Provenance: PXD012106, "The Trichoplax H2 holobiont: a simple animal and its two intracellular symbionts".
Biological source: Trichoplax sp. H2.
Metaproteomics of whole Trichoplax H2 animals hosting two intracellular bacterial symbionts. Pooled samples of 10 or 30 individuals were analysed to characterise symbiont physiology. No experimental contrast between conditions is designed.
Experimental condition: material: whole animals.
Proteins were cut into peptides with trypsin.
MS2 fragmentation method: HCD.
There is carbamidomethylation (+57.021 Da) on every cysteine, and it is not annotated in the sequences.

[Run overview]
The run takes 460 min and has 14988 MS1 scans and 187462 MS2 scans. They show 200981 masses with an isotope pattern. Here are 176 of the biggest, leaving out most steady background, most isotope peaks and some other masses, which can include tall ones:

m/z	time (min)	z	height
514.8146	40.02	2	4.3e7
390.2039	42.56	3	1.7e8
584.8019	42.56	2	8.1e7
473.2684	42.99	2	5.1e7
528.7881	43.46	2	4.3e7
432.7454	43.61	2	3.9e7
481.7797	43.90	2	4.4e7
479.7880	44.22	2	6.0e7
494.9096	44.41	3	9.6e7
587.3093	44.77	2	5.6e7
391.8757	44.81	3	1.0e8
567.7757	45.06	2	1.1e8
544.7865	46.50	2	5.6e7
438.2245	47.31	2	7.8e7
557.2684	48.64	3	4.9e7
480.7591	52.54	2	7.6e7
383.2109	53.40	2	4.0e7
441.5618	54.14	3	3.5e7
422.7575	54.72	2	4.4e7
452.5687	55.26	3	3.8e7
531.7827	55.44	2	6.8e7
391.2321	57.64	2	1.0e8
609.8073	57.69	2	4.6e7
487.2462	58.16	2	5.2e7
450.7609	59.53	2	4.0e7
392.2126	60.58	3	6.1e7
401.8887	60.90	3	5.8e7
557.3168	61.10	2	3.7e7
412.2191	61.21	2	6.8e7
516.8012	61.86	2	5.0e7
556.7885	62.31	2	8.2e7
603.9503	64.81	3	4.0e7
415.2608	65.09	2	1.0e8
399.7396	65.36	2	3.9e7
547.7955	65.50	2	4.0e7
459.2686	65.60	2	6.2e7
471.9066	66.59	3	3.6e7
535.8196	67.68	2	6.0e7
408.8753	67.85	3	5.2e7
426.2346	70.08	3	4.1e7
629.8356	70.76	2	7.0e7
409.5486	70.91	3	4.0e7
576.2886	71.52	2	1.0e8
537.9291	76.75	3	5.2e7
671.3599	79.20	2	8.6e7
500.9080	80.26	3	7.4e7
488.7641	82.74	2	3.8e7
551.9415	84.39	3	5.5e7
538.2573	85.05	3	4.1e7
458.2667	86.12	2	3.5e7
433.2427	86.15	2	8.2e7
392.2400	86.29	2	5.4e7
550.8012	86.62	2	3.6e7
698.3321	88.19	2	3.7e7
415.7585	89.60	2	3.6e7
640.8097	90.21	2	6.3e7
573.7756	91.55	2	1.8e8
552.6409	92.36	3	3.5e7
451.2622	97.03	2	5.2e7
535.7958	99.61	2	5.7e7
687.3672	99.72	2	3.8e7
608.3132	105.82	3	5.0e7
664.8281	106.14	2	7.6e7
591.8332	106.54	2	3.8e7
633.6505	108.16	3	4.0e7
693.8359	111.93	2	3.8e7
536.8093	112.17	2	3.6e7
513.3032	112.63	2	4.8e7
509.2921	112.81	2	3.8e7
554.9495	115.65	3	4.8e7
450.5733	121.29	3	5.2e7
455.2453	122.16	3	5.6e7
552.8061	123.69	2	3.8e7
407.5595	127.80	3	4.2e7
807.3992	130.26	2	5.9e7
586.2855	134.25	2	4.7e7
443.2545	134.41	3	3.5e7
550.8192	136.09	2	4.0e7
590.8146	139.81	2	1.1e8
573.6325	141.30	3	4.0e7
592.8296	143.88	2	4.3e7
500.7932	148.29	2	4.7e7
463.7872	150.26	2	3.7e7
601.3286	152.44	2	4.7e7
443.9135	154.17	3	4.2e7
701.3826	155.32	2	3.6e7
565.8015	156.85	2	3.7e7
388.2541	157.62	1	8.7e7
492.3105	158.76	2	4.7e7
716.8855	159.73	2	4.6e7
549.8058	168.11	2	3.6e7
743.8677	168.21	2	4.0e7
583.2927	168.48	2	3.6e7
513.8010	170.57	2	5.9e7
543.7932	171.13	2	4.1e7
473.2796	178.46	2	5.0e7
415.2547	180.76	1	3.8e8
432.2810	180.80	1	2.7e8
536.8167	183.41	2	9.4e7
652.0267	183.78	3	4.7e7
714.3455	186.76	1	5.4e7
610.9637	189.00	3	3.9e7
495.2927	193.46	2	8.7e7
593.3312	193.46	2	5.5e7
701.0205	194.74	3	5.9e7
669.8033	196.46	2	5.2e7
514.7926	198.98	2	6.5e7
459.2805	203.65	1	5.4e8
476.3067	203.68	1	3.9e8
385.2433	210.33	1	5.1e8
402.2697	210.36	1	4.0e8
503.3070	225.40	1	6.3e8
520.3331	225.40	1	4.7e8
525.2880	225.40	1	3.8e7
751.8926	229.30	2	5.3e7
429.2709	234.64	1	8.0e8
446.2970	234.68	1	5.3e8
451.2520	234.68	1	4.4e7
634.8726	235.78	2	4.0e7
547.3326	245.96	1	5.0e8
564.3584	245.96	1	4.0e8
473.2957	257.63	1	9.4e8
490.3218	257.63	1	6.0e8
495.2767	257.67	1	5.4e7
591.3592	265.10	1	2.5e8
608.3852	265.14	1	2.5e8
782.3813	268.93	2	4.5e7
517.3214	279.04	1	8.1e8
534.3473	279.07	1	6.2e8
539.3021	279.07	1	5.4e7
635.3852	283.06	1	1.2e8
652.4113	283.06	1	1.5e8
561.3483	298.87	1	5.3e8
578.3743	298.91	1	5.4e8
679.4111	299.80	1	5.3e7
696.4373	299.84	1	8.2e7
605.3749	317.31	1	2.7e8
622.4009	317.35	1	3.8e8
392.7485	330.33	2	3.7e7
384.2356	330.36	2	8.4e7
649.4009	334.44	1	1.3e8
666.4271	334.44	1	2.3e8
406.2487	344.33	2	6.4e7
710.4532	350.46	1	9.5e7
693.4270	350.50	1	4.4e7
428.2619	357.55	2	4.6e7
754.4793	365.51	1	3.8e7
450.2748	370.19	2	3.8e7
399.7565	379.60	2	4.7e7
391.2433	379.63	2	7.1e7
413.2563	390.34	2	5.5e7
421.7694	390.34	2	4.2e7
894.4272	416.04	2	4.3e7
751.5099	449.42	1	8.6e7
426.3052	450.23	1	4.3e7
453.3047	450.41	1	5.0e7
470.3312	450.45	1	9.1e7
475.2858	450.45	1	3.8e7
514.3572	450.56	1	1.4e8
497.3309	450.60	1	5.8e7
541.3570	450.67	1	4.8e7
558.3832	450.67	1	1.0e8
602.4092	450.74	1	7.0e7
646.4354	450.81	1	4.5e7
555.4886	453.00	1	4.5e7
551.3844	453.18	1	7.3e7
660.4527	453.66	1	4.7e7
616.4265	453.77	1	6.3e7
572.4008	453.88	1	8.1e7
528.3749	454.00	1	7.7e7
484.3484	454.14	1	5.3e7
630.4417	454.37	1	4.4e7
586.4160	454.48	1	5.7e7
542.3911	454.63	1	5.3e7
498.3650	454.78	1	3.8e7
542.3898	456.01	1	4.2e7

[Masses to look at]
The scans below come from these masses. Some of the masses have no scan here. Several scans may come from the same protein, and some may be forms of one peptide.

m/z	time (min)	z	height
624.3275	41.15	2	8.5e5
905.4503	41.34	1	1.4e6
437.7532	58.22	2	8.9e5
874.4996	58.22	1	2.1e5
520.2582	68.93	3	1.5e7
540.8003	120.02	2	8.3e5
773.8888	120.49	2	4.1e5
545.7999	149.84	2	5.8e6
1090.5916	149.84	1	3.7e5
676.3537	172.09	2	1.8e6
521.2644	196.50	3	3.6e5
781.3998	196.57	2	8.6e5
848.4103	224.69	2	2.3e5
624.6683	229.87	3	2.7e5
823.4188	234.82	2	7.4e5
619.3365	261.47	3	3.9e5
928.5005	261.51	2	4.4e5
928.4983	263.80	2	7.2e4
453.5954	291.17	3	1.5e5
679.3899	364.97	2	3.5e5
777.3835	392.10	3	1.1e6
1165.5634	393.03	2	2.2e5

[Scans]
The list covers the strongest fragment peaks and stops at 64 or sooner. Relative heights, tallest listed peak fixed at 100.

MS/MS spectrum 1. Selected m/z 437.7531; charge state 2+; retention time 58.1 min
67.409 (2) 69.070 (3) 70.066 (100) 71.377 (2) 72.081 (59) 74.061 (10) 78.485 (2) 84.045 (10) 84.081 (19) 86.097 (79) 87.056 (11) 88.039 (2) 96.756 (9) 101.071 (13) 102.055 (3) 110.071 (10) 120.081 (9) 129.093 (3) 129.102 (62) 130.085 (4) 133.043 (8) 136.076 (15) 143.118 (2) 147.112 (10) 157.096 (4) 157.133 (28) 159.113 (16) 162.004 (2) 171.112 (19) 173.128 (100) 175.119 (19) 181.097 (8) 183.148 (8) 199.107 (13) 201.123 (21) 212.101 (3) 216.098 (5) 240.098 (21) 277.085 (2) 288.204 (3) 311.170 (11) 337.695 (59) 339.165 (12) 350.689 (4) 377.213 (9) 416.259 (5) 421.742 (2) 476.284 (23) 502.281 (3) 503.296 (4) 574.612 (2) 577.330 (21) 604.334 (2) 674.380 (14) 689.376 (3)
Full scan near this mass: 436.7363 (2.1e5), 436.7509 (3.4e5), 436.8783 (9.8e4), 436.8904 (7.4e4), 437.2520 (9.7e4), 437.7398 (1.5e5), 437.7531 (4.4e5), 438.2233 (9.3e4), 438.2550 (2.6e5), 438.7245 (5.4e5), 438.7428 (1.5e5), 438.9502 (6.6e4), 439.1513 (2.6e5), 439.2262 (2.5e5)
Interpreted peaks: 173.128 [a2], 70.066 [immonium P], 337.695 [y6^2], 72.081 [immonium V], 476.284 [y4], 577.330 [y5], 201.123 [b2], 171.112 [internal-PT-CO], 175.119 [y1], 674.380 [y6], 199.107 [internal-PT], 74.061 [a1], 377.213 [y3], 181.097 [internal-PT-H2O]
Peptide: TVPTVTTR (confidence 98%)

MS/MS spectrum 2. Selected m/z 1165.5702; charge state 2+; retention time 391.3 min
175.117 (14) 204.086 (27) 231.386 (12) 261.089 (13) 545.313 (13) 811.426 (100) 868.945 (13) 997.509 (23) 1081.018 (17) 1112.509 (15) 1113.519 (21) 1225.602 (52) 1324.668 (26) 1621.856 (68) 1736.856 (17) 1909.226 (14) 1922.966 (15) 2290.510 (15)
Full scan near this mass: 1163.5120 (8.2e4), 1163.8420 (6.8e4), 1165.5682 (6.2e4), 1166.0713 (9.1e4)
Interpreted peaks: 811.426 [y15^2], 1621.856 [y15], 1225.602 [y11], 1324.668 [y12], 997.509 [y9], 1736.856 [y16], 1112.509 [y10], 175.117 [y1], 261.089 [internal-ME], 868.945 [y16^2], 545.313 [y5]
Peptide: GIMEYDPSLVIDHSEVLEAGR (confidence 90%)

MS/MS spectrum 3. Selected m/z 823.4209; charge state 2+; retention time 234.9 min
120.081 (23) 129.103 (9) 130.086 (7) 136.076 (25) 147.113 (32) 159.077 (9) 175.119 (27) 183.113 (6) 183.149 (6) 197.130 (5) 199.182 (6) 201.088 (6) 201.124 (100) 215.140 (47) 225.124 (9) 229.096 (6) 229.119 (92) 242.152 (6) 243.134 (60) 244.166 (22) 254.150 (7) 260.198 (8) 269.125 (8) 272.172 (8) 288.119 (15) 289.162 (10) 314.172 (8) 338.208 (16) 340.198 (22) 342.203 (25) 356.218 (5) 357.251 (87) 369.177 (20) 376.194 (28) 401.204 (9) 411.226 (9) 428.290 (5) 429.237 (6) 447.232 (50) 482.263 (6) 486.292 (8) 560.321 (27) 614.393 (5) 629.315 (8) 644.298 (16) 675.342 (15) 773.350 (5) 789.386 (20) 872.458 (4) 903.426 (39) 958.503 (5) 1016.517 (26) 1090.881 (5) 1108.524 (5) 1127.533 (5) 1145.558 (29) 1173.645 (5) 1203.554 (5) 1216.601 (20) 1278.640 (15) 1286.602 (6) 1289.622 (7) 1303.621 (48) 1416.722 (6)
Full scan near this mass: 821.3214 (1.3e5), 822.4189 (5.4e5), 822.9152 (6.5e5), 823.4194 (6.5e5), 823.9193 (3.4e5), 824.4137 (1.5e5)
Interpreted peaks: 357.251 [y3], 147.113 [y1], 136.076 [immonium Y], 244.166 [y2], 1278.640 [y11], 129.103 [y1-H2O], 269.125 [b3], 130.086 [y1-NH3], 428.290 [y4]
Peptide: GPNVAVLCEYDALPK (confidence 60%)

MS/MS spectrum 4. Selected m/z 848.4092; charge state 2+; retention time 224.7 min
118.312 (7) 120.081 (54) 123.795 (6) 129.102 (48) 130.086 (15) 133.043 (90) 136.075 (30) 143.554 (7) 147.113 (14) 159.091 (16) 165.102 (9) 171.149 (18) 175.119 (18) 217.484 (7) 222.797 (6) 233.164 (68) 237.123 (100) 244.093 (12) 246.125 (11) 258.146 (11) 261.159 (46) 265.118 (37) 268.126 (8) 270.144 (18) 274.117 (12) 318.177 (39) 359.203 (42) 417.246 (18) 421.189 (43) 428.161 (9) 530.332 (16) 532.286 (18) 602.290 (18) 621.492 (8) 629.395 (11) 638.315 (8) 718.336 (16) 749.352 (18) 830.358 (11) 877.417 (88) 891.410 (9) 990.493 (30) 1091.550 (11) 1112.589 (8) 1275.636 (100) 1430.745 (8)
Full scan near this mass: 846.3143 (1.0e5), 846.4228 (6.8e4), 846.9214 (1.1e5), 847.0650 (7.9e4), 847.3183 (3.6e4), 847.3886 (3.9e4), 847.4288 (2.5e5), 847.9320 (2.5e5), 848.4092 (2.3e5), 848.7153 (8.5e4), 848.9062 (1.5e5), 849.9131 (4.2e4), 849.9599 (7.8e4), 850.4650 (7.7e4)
Interpreted peaks: 1275.636 [y13], 133.043 [immonium C(cam)], 877.417 [y9], 233.164 [a2], 120.081 [immonium F], 261.159 [b2], 421.189 [b3], 359.203 [y3], 990.493 [y10], 749.352 [y7], 175.119 [y1], 602.290 [y6], 718.336 [y14^2], 244.093 [internal-GAD], 1091.550 [y11], 638.315 [y13^2]
Peptide: IFCPSTIGAFGADSPR (confidence 99%)
Further peaks fit a co-eluting peptide: TYSWDNAQVVLVGNK (2+), giving 147.113 [y1], 265.118 [b2], 318.177 [y3], 417.246 [y4], 530.332 [y5], 629.395 [y6]

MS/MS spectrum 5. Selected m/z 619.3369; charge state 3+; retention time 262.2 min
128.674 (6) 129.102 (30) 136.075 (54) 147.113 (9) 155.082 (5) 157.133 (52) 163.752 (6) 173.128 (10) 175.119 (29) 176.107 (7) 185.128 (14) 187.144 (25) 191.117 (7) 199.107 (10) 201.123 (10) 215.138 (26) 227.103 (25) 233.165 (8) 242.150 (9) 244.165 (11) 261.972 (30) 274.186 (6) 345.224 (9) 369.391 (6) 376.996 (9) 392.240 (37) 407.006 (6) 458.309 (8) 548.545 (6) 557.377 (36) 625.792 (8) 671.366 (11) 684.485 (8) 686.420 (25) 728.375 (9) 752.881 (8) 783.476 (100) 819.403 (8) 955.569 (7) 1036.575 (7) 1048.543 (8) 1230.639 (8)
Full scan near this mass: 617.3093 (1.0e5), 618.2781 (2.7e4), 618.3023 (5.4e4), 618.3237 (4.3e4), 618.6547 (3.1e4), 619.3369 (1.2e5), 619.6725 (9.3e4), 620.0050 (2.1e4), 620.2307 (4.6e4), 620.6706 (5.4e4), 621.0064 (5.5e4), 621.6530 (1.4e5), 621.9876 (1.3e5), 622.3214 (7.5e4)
Interpreted peaks: 783.476 [y7], 157.133 [a2], 392.240 [y7^2], 557.377 [y5], 175.119 [y1], 227.103 [internal-PE], 686.420 [y6], 185.128 [b2], 199.107 [internal-PE-CO], 242.150 [b3], 345.224 [y3], 458.309 [y4]
Peptide: AIGVDAVGMSTAPEVIVAR (confidence 99%)

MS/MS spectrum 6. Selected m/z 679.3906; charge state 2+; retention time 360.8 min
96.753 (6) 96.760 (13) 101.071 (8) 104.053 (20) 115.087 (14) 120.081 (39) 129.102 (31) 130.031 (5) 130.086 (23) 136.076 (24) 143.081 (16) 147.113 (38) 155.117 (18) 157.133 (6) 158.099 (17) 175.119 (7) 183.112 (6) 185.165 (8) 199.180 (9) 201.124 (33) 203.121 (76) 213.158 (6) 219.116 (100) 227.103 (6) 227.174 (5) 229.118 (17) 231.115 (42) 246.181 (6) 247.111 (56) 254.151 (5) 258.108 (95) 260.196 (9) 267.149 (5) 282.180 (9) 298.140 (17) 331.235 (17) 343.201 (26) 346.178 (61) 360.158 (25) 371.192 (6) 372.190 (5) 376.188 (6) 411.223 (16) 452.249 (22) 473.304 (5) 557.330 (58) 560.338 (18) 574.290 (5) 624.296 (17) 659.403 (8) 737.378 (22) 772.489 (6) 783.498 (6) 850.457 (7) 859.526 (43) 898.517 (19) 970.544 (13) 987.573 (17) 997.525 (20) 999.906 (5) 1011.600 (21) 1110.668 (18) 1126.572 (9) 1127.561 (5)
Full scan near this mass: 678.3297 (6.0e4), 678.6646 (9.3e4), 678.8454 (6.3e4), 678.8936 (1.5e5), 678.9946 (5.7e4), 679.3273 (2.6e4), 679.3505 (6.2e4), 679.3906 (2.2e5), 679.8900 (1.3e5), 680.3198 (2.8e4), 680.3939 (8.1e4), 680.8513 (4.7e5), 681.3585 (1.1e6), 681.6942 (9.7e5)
Interpreted peaks: 258.108 [b3], 859.526 [y8], 147.113 [y1], 129.102 [y1-H2O], 130.086 [y1-NH3], 560.338 [y5], 987.573 [y9], 143.081 [b2], 115.087 [a2], 970.544 [y9-NH3], 101.071 [immonium Q], 659.403 [y6], 246.181 [y2], 371.192 [b4], 772.489 [y7], 473.304 [y4]
Peptide: AADIQSLVSNLVK (confidence 99%)
Further peaks fit a co-eluting peptide: M[+15.9949]VVLDLIPEAIK (2+), giving 247.111 [b2], 260.196 [y2], 331.235 [y3], 346.178 [b3], 557.330 [y5], 574.290 [b5], 783.498 [y7], 898.517 [y8], 1011.600 [y9], 1110.668 [y10]

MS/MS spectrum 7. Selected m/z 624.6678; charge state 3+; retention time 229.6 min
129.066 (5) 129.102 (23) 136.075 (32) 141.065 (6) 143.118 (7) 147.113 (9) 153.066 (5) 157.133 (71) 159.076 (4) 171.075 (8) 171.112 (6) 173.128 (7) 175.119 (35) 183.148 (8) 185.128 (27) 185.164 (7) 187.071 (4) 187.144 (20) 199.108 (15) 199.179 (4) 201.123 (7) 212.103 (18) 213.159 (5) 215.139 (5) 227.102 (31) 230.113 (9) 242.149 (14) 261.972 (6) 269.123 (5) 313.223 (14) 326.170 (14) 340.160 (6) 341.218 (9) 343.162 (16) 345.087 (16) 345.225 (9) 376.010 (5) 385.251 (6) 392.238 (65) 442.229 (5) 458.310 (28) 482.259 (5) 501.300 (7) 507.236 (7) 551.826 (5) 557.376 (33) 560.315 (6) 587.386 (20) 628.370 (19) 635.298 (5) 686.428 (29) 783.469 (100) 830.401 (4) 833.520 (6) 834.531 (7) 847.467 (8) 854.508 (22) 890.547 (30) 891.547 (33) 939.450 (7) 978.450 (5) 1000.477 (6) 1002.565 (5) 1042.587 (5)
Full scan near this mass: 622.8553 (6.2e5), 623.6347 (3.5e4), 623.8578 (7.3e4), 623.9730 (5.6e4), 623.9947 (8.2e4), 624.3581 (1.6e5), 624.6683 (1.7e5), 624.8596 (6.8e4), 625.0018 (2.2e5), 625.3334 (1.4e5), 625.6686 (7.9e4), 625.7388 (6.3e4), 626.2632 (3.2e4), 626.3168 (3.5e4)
Compared with scan 5, this peptide measures about 15.99 Da heavier. Shared peaks include scan 5's b2, b3, y1, y3, y4, y5, y7 and y7^2.
Interpreted peaks: 783.469 [y7], 157.133 [a2], 392.238 [y7^2], 175.119 [y1], 557.376 [y5], 227.102 [internal-PE], 458.310 [y4], 185.128 [b2], 854.508 [y8], 343.162 [internal-GVDA], 199.108 [internal-PE-CO], 326.170 [internal-PEV], 242.149 [b3], 313.223 [a4], 341.218 [b4], 345.225 [y3], 143.118 [internal-IG-CO], 185.164 [internal-VI-CO], 1000.477 [b11-H2O], 171.112 [internal-IG], 1042.587 [y10], 213.159 [internal-VI], 187.071 [internal-DA], 159.076 [internal-DA-CO], 830.401 [b9]
Peptide: AIGVDAVGM[+15.9949]STAPEVIVAR (confidence 99%)

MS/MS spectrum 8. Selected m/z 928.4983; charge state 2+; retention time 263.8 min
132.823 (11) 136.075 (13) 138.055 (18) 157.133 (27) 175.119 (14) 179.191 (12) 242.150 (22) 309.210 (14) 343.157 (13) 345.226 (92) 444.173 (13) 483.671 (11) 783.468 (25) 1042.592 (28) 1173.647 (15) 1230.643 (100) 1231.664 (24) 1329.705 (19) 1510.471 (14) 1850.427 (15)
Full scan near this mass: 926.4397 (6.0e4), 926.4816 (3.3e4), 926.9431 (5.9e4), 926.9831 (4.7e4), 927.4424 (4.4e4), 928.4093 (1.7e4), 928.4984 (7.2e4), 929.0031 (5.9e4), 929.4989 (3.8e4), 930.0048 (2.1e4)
Same neutral mass as scan 5, at another charge, but 2 min later. The peaks in common include that scan's b3, y1, y3 and y7.
Interpreted peaks: 1230.643 [y12], 345.226 [y3], 1042.592 [y10], 157.133 [a2], 783.468 [y7], 242.150 [b3], 1329.705 [y13], 1173.647 [y11], 175.119 [y1]
Peptide: AIGVDAVGMSTAPEVIVAR (confidence 90%)

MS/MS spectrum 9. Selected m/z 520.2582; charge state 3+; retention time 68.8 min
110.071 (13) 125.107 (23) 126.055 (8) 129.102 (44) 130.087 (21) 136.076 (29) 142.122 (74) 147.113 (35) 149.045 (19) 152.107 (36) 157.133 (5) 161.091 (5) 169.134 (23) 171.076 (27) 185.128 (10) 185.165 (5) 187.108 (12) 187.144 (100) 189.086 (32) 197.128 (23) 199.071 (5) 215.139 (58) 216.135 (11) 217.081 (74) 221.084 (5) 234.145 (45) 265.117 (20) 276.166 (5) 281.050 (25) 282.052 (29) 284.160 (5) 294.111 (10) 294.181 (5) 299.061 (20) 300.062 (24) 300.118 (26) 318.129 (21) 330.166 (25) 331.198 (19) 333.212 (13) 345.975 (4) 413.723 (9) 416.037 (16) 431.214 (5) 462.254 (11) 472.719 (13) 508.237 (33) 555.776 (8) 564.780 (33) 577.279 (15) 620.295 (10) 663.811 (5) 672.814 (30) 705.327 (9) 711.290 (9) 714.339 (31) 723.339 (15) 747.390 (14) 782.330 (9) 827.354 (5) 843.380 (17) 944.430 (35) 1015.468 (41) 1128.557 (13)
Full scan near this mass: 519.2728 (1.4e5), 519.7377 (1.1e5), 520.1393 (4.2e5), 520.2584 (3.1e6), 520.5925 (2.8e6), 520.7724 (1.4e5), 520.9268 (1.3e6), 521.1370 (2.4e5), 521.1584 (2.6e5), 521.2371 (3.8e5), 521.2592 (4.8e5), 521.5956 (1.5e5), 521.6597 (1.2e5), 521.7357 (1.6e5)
Interpreted peaks: 234.145 [y2], 129.102 [y1-H2O], 1015.468 [y9], 147.113 [y1], 508.237 [y9^2], 564.780 [y10^2], 130.087 [y1-NH3], 1128.557 [y10], 216.135 [y2-H2O], 555.776 [y10-H2O^2], 161.091 [y3^2]
Peptide: MLNALM[+15.9949]EFIASSSK with an M+1 precursor (confidence 20%) or IVSQFTSENCVFK (confidence 15%)
Another sequence also explains some of the peaks.

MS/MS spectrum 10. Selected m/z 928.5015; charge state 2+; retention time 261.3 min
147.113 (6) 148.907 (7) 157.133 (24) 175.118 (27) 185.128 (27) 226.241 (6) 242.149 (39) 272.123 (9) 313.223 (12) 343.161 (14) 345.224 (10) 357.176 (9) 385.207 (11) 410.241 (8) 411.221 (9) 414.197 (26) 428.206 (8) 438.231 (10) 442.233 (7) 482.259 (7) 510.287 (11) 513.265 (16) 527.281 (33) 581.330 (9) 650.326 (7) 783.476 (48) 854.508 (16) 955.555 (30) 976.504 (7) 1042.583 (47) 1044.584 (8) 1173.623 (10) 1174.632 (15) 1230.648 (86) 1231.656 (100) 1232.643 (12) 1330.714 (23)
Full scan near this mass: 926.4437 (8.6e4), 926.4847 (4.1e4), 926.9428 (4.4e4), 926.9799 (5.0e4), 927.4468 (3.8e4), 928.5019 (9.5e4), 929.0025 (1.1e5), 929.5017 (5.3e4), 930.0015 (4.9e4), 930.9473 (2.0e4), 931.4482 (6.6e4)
The same neutral mass as scan 5, in a different charge state. Recurring here: that scan's b2, b3, y1, y3 and y7.
Interpreted peaks: 1231.656 [y12+i], 1230.648 [y12], 783.476 [y7], 1042.583 [y10], 242.149 [b3], 527.281 [b6], 955.555 [y9], 175.118 [y1], 185.128 [b2], 157.133 [a2], 854.508 [y8], 343.161 [internal-GVDA], 385.207 [internal-IGVD], 1173.623 [y11], 438.231 [b5-H2O], 345.224 [y3], 357.176 [internal-STAP], 272.123 [internal-GVD]
Peptide: AIGVDAVGMSTAPEVIVAR (confidence 99%)

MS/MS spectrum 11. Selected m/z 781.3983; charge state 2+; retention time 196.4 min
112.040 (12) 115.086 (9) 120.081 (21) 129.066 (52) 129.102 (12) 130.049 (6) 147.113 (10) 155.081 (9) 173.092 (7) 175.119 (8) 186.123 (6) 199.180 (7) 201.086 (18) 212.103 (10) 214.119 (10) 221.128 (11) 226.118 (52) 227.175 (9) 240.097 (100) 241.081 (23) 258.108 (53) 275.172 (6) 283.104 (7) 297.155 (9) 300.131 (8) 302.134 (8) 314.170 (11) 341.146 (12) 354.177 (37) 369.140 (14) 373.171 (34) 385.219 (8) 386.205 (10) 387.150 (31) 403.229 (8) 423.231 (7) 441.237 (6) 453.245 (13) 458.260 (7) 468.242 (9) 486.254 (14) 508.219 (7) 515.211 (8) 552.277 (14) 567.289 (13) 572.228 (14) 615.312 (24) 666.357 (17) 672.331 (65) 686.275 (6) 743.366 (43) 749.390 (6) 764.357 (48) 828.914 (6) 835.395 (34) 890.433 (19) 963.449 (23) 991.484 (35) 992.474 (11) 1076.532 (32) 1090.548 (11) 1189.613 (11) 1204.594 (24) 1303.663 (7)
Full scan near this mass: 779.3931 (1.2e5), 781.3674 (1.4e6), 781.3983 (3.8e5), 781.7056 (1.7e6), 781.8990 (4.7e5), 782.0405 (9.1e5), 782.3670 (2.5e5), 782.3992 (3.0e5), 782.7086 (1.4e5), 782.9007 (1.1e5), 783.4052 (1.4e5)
Interpreted peaks: 226.118 [b3-H2O], 764.357 [y6], 835.395 [y7], 373.171 [b4], 1076.532 [y9], 963.449 [y8], 120.081 [immonium F], 552.277 [y4], 486.254 [b5], 1189.613 [y10], 314.170 [internal-AEI], 155.081 [b2-H2O], 297.155 [internal-QAP], 468.242 [b5-H2O], 175.119 [y1], 302.134 [internal-TAE], 173.092 [b2], 458.260 [a5], 423.231 [y3]
Peptide: ATAEILQAPDETFR (confidence 99%)

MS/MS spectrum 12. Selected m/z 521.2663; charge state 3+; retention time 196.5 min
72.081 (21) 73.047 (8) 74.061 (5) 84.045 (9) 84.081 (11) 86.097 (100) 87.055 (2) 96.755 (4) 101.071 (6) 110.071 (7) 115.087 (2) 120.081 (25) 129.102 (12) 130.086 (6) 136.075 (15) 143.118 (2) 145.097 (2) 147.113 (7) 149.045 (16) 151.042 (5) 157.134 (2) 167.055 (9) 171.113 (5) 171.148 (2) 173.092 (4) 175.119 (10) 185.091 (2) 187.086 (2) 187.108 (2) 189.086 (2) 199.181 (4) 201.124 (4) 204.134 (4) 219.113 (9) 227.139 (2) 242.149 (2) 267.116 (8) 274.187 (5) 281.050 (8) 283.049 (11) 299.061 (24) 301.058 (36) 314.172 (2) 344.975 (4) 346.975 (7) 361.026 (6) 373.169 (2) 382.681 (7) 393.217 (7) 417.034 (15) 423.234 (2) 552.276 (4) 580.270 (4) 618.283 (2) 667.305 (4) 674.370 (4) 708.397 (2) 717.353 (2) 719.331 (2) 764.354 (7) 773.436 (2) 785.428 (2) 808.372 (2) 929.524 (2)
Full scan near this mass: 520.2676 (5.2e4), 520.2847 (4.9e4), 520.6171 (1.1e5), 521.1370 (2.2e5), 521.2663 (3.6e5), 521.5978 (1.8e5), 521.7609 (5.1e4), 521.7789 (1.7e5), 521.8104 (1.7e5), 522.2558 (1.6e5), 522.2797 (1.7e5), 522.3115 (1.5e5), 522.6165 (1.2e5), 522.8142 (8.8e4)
Same neutral mass as scan 11, at another charge and at about the same time. Recurring here: scan 11's b2, b4, y1, y3, y4 and y6.
Interpreted peaks: 86.097 [immonium L/I], 120.081 [immonium F], 175.119 [y1], 84.045 [immonium E-H2O], 764.354 [y6], 382.681 [y6^2], 101.071 [immonium Q], 74.061 [immonium T], 667.305 [y5], 173.092 [b2], 552.276 [y4], 145.097 [a2], 423.234 [y3], 314.172 [internal-AEI], 373.169 [b4]
Peptide: ATAEILQAPDETFR (confidence 99%)

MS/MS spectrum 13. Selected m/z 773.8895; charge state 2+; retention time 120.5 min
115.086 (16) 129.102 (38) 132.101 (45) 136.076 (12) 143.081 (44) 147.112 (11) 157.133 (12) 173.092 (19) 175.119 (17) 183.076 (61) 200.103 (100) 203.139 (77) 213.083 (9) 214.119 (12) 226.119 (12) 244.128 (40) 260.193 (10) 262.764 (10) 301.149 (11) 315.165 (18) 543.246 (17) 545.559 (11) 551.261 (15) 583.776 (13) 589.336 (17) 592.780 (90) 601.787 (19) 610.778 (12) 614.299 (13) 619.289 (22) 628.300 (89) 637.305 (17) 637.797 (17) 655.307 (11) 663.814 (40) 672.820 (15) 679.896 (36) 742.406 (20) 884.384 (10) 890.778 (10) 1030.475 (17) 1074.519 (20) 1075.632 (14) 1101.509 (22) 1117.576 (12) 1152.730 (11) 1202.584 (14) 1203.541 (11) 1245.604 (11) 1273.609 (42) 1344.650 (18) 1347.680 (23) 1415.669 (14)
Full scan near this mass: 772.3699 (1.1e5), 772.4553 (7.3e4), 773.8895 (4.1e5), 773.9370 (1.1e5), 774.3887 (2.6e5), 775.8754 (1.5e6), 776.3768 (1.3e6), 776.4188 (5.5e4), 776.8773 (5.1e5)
Interpreted peaks: 200.103 [b2], 592.780 [b11-H2O^2], 628.300 [b12-H2O^2], 203.139 [y2], 183.076 [b2-NH3], 132.101 [y1], 143.081 [internal-AA], 1273.609 [b12], 244.128 [internal-ATA], 663.814 [b13-H2O^2], 1347.680 [y13], 1101.509 [b10], 601.787 [b11^2], 173.092 [internal-AT], 315.165 [internal-ATAA], 1344.650 [b13], 1030.475 [b9], 637.305 [b12^2], 115.086 [internal-AA-CO], 672.820 [b13^2], 551.261 [b10^2], 1202.584 [b11], 1415.669 [b14], 226.119 [internal-ATA-H2O], 1117.576 [y11], 214.119 [internal-AAA], 1245.604 [a12], 301.149 [b3]
Peptide: AQTEETDRVATAAAI (confidence 99%)

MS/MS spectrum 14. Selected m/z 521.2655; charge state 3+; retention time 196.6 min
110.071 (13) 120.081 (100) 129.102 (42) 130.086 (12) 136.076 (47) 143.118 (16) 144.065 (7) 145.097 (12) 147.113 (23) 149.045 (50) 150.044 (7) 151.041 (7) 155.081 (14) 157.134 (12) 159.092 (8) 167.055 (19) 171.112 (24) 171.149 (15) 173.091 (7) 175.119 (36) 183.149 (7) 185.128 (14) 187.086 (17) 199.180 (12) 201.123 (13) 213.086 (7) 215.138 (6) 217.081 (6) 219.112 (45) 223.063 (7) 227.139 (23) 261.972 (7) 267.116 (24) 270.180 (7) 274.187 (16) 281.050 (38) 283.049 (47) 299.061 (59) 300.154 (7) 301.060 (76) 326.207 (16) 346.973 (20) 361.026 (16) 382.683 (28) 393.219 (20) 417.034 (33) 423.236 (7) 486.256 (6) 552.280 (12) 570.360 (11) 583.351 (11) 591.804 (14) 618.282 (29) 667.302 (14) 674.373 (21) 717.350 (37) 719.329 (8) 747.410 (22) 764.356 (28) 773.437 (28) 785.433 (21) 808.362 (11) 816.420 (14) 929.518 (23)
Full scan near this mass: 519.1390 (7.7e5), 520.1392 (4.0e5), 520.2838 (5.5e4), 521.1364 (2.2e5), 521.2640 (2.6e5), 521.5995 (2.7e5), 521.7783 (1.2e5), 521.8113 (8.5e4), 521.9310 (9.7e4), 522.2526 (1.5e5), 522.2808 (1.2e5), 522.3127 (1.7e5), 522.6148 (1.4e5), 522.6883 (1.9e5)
Same precursor as scan 12 and at about the same time. Recurring here: scan 12's b2, y1, y3, y4, y5, y6 and y6^2.
Interpreted peaks: 120.081 [immonium F], 175.119 [y1], 764.356 [y6], 382.683 [y6^2], 155.081 [b2-H2O], 667.302 [y5], 552.280 [y4], 145.097 [a2], 173.091 [b2], 423.236 [y3], 486.256 [b5]
Peptide: ATAEILQAPDETFR (confidence 99%)

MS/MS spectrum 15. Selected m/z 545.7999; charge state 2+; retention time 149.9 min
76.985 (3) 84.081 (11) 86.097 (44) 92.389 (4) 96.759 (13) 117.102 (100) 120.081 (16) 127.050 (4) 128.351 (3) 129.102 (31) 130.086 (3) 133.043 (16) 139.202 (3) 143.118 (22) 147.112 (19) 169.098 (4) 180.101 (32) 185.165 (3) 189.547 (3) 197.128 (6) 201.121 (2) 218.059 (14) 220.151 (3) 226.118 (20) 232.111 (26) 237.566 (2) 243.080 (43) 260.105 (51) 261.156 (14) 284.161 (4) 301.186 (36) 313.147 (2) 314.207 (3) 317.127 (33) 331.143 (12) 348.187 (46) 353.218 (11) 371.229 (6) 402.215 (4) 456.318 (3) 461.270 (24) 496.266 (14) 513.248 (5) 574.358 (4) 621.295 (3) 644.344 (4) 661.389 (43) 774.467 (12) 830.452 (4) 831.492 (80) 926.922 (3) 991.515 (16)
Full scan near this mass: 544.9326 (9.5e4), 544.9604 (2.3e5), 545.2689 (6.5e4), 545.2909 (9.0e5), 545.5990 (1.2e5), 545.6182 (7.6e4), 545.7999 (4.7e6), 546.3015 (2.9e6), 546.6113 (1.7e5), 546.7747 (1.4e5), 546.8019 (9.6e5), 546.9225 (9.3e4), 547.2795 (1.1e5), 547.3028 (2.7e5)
Interpreted peaks: 831.492 [y8], 260.105 [b2], 348.187 [y3], 86.097 [immonium L/I], 661.389 [y6], 317.127 [b3], 129.102 [y1-H2O], 232.111 [a2], 461.270 [y4], 147.112 [y1], 991.515 [y9], 133.043 [immonium C(cam)], 261.156 [y2], 218.059 [internal-CG], 496.266 [y9^2], 331.143 [internal-CGL], 774.467 [y7], 84.081 [immonium K-NH3], 371.229 [internal-GLSL], 574.358 [y5], 830.452 [b8], 314.207 [internal-LSL], 130.086 [y1-NH3], 201.121 [internal-LS]
Peptide: VCGLSLISNK (confidence 99%)

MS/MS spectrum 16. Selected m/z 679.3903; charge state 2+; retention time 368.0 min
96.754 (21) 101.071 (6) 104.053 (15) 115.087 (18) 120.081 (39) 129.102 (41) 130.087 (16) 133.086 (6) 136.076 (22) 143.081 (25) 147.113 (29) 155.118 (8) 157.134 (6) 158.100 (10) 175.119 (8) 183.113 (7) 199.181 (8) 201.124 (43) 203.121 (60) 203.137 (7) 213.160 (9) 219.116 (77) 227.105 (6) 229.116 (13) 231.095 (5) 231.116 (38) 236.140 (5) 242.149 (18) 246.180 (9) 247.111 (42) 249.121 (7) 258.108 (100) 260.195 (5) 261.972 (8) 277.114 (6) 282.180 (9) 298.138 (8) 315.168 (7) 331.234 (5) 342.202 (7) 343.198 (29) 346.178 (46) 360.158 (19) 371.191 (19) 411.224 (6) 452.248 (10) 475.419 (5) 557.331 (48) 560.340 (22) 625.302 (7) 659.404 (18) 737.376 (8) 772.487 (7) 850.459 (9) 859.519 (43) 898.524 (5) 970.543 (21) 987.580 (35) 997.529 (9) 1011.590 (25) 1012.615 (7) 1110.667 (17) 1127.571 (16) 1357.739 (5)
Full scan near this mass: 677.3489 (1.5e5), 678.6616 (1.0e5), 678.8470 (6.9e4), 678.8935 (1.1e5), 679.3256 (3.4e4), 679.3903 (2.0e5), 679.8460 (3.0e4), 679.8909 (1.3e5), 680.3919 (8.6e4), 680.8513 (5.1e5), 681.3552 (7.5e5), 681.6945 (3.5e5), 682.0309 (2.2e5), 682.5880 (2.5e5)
Same precursor as scan 6, but 7 min later. Shared peaks include that scan's b4, y1, y2, y5, y6, y7, y8 and y9.
Interpreted peaks: 258.108 [b3], 859.519 [y8], 129.102 [y1-H2O], 987.580 [y9], 343.198 [a4], 147.113 [y1], 143.081 [b2], 560.340 [y5], 970.543 [y9-NH3], 371.191 [b4], 659.404 [y6], 115.087 [a2], 130.087 [y1-NH3], 246.180 [y2], 315.168 [internal-SNL], 772.487 [y7], 101.071 [immonium Q]
Peptide: AADIQSLVSNLVK (confidence 99%)

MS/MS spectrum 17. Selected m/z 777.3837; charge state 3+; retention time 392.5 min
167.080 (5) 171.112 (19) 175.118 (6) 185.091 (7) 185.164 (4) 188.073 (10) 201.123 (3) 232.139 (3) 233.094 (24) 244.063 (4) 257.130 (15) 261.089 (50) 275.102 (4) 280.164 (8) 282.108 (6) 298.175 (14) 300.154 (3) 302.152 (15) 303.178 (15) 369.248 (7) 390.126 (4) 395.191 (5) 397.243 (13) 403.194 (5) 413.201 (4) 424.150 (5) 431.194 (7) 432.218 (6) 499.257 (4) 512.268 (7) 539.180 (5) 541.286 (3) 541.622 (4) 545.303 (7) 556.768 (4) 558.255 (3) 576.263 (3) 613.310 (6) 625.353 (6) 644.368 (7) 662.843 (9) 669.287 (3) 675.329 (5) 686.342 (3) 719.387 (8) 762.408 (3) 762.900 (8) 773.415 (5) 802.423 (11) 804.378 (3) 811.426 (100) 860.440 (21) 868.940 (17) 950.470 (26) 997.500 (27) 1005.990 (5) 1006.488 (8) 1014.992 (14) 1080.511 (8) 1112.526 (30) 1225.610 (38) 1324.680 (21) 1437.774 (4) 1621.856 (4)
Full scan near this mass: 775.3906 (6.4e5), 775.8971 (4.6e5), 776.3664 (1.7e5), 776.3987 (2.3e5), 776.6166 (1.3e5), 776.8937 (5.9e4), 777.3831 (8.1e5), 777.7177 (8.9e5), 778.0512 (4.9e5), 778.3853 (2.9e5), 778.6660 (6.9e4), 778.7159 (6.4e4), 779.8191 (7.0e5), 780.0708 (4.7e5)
The same neutral mass as scan 2, in a different charge state. Shared peaks include scan 2's y5, y9, y10, y11, y12, y15, y15^2 and y16^2.
Interpreted peaks: 811.426 [y15^2], 261.089 [internal-ME], 1225.610 [y11], 1112.526 [y10], 997.500 [y9], 950.470 [y17^2], 233.094 [internal-ME-CO], 860.440 [y8], 1324.680 [y12], 171.112 [b2], 868.940 [y16^2], 303.178 [y3], 302.152 [b3], 1014.992 [y18^2], 298.175 [internal-PSL], 397.243 [internal-PSLV], 802.423 [y15-H2O^2], 662.843 [y12^2], 1006.488 [y18-NH3^2], 719.387 [y13^2], 1080.511 [y19^2], 762.900 [y14^2], 280.164 [internal-PSL-H2O], 431.194 [b4], 545.303 [y5], 644.368 [y6], 185.091 [internal-PS], 625.353 [internal-PSLVID], 432.218 [y4], 613.310 [y11^2], 175.118 [y1], 424.150 [internal-MEY], 773.415 [y7], 539.180 [internal-MEYD], 1005.990 [y18-H2O^2], 167.080 [internal-PS-H2O], 413.201 [internal-DPSL], 1621.856 [y15], 499.257 [y9^2], 1437.774 [y13], 556.768 [y10^2], 201.123 [internal-SL], 232.139 [y2]
Peptide: GIMEYDPSLVIDHSEVLEAGR (confidence 99%)

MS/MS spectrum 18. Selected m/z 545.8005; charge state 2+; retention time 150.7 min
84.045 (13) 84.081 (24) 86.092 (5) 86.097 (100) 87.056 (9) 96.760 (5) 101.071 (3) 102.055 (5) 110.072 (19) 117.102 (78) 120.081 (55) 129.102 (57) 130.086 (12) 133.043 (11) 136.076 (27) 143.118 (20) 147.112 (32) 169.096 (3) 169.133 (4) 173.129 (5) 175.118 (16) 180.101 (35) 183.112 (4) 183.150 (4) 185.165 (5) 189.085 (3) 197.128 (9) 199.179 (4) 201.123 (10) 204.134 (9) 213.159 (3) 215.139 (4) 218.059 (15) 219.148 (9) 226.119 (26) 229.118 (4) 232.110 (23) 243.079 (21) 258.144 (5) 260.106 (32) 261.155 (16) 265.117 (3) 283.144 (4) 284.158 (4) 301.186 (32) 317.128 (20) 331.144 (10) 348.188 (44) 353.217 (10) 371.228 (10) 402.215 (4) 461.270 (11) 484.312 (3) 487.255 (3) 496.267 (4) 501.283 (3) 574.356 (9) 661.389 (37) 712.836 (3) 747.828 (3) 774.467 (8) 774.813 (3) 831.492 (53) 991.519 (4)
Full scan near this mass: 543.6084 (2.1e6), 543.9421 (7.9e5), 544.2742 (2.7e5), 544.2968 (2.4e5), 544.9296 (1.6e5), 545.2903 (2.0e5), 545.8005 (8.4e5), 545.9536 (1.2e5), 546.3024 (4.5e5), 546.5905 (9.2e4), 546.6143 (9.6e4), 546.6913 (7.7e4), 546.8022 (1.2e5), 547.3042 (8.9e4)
The same precursor as scan 15. Shared peaks include scan 15's y3, y4, y5, y6, y7, y8, y9 and y9^2.
Interpreted peaks: 86.097 [immonium L/I], 129.102 [y1-H2O], 831.492 [y8], 348.188 [y3], 661.389 [y6], 147.112 [y1], 260.106 [b2], 84.081 [immonium K-NH3], 232.110 [a2], 317.128 [b3], 261.155 [y2], 130.086 [y1-NH3], 133.043 [immonium C(cam)], 461.270 [y4], 331.144 [internal-CGL], 371.228 [internal-GLSL], 87.056 [immonium N], 574.356 [y5], 774.467 [y7], 258.144 [internal-GLS], 991.519 [y9], 496.267 [y9^2], 487.255 [y9-H2O^2]
Peptide: VCGLSLISNK (confidence 99%)

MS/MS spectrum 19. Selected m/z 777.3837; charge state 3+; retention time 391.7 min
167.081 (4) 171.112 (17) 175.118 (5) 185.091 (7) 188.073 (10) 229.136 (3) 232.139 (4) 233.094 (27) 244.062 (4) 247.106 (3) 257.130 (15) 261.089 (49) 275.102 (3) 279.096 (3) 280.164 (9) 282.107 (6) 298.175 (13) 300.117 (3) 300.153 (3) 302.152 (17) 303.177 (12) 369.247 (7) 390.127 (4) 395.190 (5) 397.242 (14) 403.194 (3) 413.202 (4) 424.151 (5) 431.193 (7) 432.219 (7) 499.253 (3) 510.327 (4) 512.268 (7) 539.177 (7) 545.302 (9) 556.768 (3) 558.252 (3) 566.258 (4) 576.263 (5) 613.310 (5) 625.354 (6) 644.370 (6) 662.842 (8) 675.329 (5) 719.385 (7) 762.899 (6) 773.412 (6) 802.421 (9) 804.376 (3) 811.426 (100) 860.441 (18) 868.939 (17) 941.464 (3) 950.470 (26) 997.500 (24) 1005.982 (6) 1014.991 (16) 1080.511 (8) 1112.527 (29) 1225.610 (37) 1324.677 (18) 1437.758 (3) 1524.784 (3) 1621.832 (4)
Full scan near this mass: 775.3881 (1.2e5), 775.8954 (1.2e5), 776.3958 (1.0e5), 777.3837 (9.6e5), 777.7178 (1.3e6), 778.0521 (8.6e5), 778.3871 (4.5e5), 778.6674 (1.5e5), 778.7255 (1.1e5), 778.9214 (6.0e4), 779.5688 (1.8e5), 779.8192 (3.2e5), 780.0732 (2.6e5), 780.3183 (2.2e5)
Same precursor as scan 17. The peaks in common include that scan's y13^2, y14^2, y15, y15^2, y16^2, y17^2, y18^2 and y19^2.
Interpreted peaks: 811.426 [y15^2], 261.089 [internal-ME], 1225.610 [y11], 1112.527 [y10], 233.094 [internal-ME-CO], 950.470 [y17^2], 997.500 [y9], 1324.677 [y12], 860.441 [y8], 171.112 [b2], 868.939 [y16^2], 302.152 [b3], 1014.991 [y18^2], 397.242 [internal-PSLV], 298.175 [internal-PSL], 303.177 [y3], 280.164 [internal-PSL-H2O], 545.302 [y5], 802.421 [y15-H2O^2], 1080.511 [y19^2], 662.842 [y12^2], 432.219 [y4], 539.177 [internal-MEYD], 719.385 [y13^2], 431.193 [b4], 185.091 [internal-PS], 625.354 [internal-PSLVID], 762.899 [y14^2], 1005.982 [y18-H2O^2], 773.412 [y7], 282.107 [internal-DPS-H2O], 644.370 [y6], 613.310 [y11^2], 175.118 [y1], 424.151 [internal-MEY], 1621.832 [y15], 167.081 [internal-PS-H2O], 510.327 [internal-PSLVI], 232.139 [y2], 413.202 [internal-DPSL], 1437.758 [y13], 300.117 [internal-DPS], 1524.784 [y14], 499.253 [y9^2], 556.768 [y10^2], 941.464 [y17-H2O^2], 279.096 [internal-YD]
Peptide: GIMEYDPSLVIDHSEVLEAGR (confidence 99%)

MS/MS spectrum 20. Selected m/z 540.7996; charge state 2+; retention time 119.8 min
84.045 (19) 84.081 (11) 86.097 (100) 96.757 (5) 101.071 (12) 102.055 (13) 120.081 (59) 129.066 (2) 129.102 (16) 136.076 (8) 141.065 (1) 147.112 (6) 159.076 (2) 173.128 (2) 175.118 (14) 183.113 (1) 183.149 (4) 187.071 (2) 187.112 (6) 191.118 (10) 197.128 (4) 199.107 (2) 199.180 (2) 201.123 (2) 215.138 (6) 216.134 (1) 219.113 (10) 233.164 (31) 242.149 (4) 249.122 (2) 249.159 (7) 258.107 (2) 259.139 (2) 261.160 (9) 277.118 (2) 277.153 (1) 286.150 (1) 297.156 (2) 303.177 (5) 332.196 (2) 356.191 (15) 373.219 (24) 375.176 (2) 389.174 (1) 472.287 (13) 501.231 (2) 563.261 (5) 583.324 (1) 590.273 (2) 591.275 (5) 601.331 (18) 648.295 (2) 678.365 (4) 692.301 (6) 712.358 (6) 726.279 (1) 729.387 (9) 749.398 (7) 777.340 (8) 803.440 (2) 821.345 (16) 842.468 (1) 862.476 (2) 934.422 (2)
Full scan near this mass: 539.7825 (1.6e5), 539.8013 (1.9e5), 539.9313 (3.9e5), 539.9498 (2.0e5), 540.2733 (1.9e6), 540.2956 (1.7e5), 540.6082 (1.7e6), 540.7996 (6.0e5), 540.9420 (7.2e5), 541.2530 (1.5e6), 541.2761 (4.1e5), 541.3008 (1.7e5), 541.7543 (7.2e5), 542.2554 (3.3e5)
Interpreted peaks: 86.097 [immonium L/I], 120.081 [immonium F], 84.045 [immonium E-H2O], 129.102 [y1-H2O], 102.055 [immonium E], 84.081 [immonium K-NH3], 191.118 [a2], 219.113 [b2], 749.398 [y7], 147.112 [y1], 678.365 [y6], 332.196 [b3], 862.476 [y8]
Peptide: AFIATESTIK (confidence 90%)
Further peaks fit a co-eluting peptide: FLEEMEQR (2+), giving 175.118 [y1], 261.160 [b2], 303.177 [y2], 563.261 [y4], 692.301 [y5], 821.345 [y6], 934.422 [y7]

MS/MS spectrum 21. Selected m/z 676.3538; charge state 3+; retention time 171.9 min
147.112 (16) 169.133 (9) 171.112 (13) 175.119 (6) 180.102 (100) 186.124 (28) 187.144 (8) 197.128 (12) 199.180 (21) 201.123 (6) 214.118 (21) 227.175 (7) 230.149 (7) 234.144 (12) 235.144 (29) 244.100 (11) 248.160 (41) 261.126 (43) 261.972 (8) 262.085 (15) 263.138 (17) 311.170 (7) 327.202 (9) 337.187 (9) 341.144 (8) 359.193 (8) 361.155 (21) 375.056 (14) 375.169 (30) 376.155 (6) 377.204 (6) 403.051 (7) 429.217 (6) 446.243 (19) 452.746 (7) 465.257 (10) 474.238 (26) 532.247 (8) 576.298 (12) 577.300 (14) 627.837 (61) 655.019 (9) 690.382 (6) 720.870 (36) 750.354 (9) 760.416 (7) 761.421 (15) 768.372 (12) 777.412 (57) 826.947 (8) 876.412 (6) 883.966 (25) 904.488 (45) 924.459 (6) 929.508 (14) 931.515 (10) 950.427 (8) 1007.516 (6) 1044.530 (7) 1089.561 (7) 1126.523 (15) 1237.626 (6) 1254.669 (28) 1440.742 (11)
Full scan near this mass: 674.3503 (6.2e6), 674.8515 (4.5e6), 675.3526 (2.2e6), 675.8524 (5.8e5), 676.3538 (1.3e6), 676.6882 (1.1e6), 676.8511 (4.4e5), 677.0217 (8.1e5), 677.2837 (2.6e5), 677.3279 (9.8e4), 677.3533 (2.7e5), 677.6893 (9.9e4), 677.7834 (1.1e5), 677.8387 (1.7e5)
Interpreted peaks: 777.412 [y7-H2O], 147.112 [y1], 761.421 [b7], 577.300 [b5], 234.144 [y2], 655.019 [parent-CH4SO^3], 924.459 [y8], 690.382 [b6]
Peptide: KM[+15.9949]ITSIANDIELLGDYSK (confidence 40%)

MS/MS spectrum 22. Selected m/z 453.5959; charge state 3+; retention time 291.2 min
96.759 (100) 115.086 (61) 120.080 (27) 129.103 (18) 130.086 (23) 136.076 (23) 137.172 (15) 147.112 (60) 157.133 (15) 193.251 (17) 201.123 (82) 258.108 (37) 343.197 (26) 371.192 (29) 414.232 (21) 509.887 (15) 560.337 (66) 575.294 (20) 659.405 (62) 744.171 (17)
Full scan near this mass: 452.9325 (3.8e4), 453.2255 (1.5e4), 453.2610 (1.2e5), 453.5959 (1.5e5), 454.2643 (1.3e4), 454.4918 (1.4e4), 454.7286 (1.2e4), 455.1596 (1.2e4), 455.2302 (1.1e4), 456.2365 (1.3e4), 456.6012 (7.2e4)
Interpreted peaks: 201.123 [internal-SL], 560.337 [y5], 659.405 [y6], 115.086 [a2], 147.112 [y1], 258.108 [b3], 371.192 [b4], 343.197 [a4], 130.086 [y1-NH3], 414.232 [internal-LVSN], 129.103 [y1-H2O]
Peptide: AADIQSLVSNLVK with an M+1 precursor (confidence 90%)

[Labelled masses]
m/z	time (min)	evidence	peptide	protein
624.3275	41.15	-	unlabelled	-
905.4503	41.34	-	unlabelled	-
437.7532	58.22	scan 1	TVPTVTTR	PX domain-containing protein (B3RLR3)
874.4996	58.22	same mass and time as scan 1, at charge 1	TVPTVTTR	PX domain-containing protein (B3RLR3)
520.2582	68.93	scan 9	MLNALM[+15.9949]EFIASSSK with an M+1 precursor (only a guess)	PX domain-containing protein (B3RLR3), if the peptide is right
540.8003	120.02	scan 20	AFIATESTIK	PX domain-containing protein (B3RLR3)
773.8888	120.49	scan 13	AQTEETDRVATAAAI	L-threonine 3-dehydrogenase, mitochondrial (B3RV82)
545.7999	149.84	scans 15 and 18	VCGLSLISNK	Purine nucleoside phosphorylase (B3RV48)
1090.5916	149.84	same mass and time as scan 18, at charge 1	VCGLSLISNK	Purine nucleoside phosphorylase (B3RV48)
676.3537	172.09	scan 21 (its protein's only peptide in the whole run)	KM[+15.9949]ITSIANDIELLGDYSK (only a guess)	C2 domain-containing protein (B3RXE1), if the peptide is right (rests on one peptide)
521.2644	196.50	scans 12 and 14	ATAEILQAPDETFR	L-threonine 3-dehydrogenase, mitochondrial (B3RV82)
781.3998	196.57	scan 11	ATAEILQAPDETFR	L-threonine 3-dehydrogenase, mitochondrial (B3RV82)
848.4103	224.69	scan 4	IFCPSTIGAFGADSPR	L-threonine 3-dehydrogenase, mitochondrial (B3RV82)
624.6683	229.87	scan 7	AIGVDAVGM[+15.9949]STAPEVIVAR	Purine nucleoside phosphorylase (B3RV48)
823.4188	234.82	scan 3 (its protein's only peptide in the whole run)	GPNVAVLCEYDALPK (uncertain)	Peptidase M20 domain-containing protein 2 (B3RVG5), if the peptide is right (rests on one peptide)
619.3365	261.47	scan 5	AIGVDAVGMSTAPEVIVAR	Purine nucleoside phosphorylase (B3RV48)
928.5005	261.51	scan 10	AIGVDAVGMSTAPEVIVAR	Purine nucleoside phosphorylase (B3RV48)
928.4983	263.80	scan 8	AIGVDAVGMSTAPEVIVAR	Purine nucleoside phosphorylase (B3RV48)
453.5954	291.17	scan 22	AADIQSLVSNLVK with an M+1 precursor	Purine nucleoside phosphorylase (B3RV48)
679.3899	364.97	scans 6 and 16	AADIQSLVSNLVK	Purine nucleoside phosphorylase (B3RV48)
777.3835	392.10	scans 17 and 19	GIMEYDPSLVIDHSEVLEAGR	Purine nucleoside phosphorylase (B3RV48)
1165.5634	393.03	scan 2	GIMEYDPSLVIDHSEVLEAGR	Purine nucleoside phosphorylase (B3RV48)

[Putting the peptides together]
- Scans 1 and 20: 2 peptides of PX domain-containing protein (TRIADDRAFT_52092, B3RLR3, Trichoplax adhaerens). These scans cover residues 5-12 and 95-104 of its 244 residues. Scan 9 may belong here too.
- Scans 2, 5, 6, 7, 8, 10, 15, 16, 17, 18, 19 and 22: 4 peptides of Purine nucleoside phosphorylase (TRIADDRAFT_55525, B3RV48, Trichoplax adhaerens). These scans cover residues 214-232, 238-268 and 271-283 of its 287 residues.
- Scans 4, 11, 12, 13 and 14: 3 peptides of L-threonine 3-dehydrogenase, mitochondrial (TRIADDRAFT_24631, B3RV82, Trichoplax adhaerens). These scans cover residues 90-105, 198-211 and 288-302 of its 302 residues.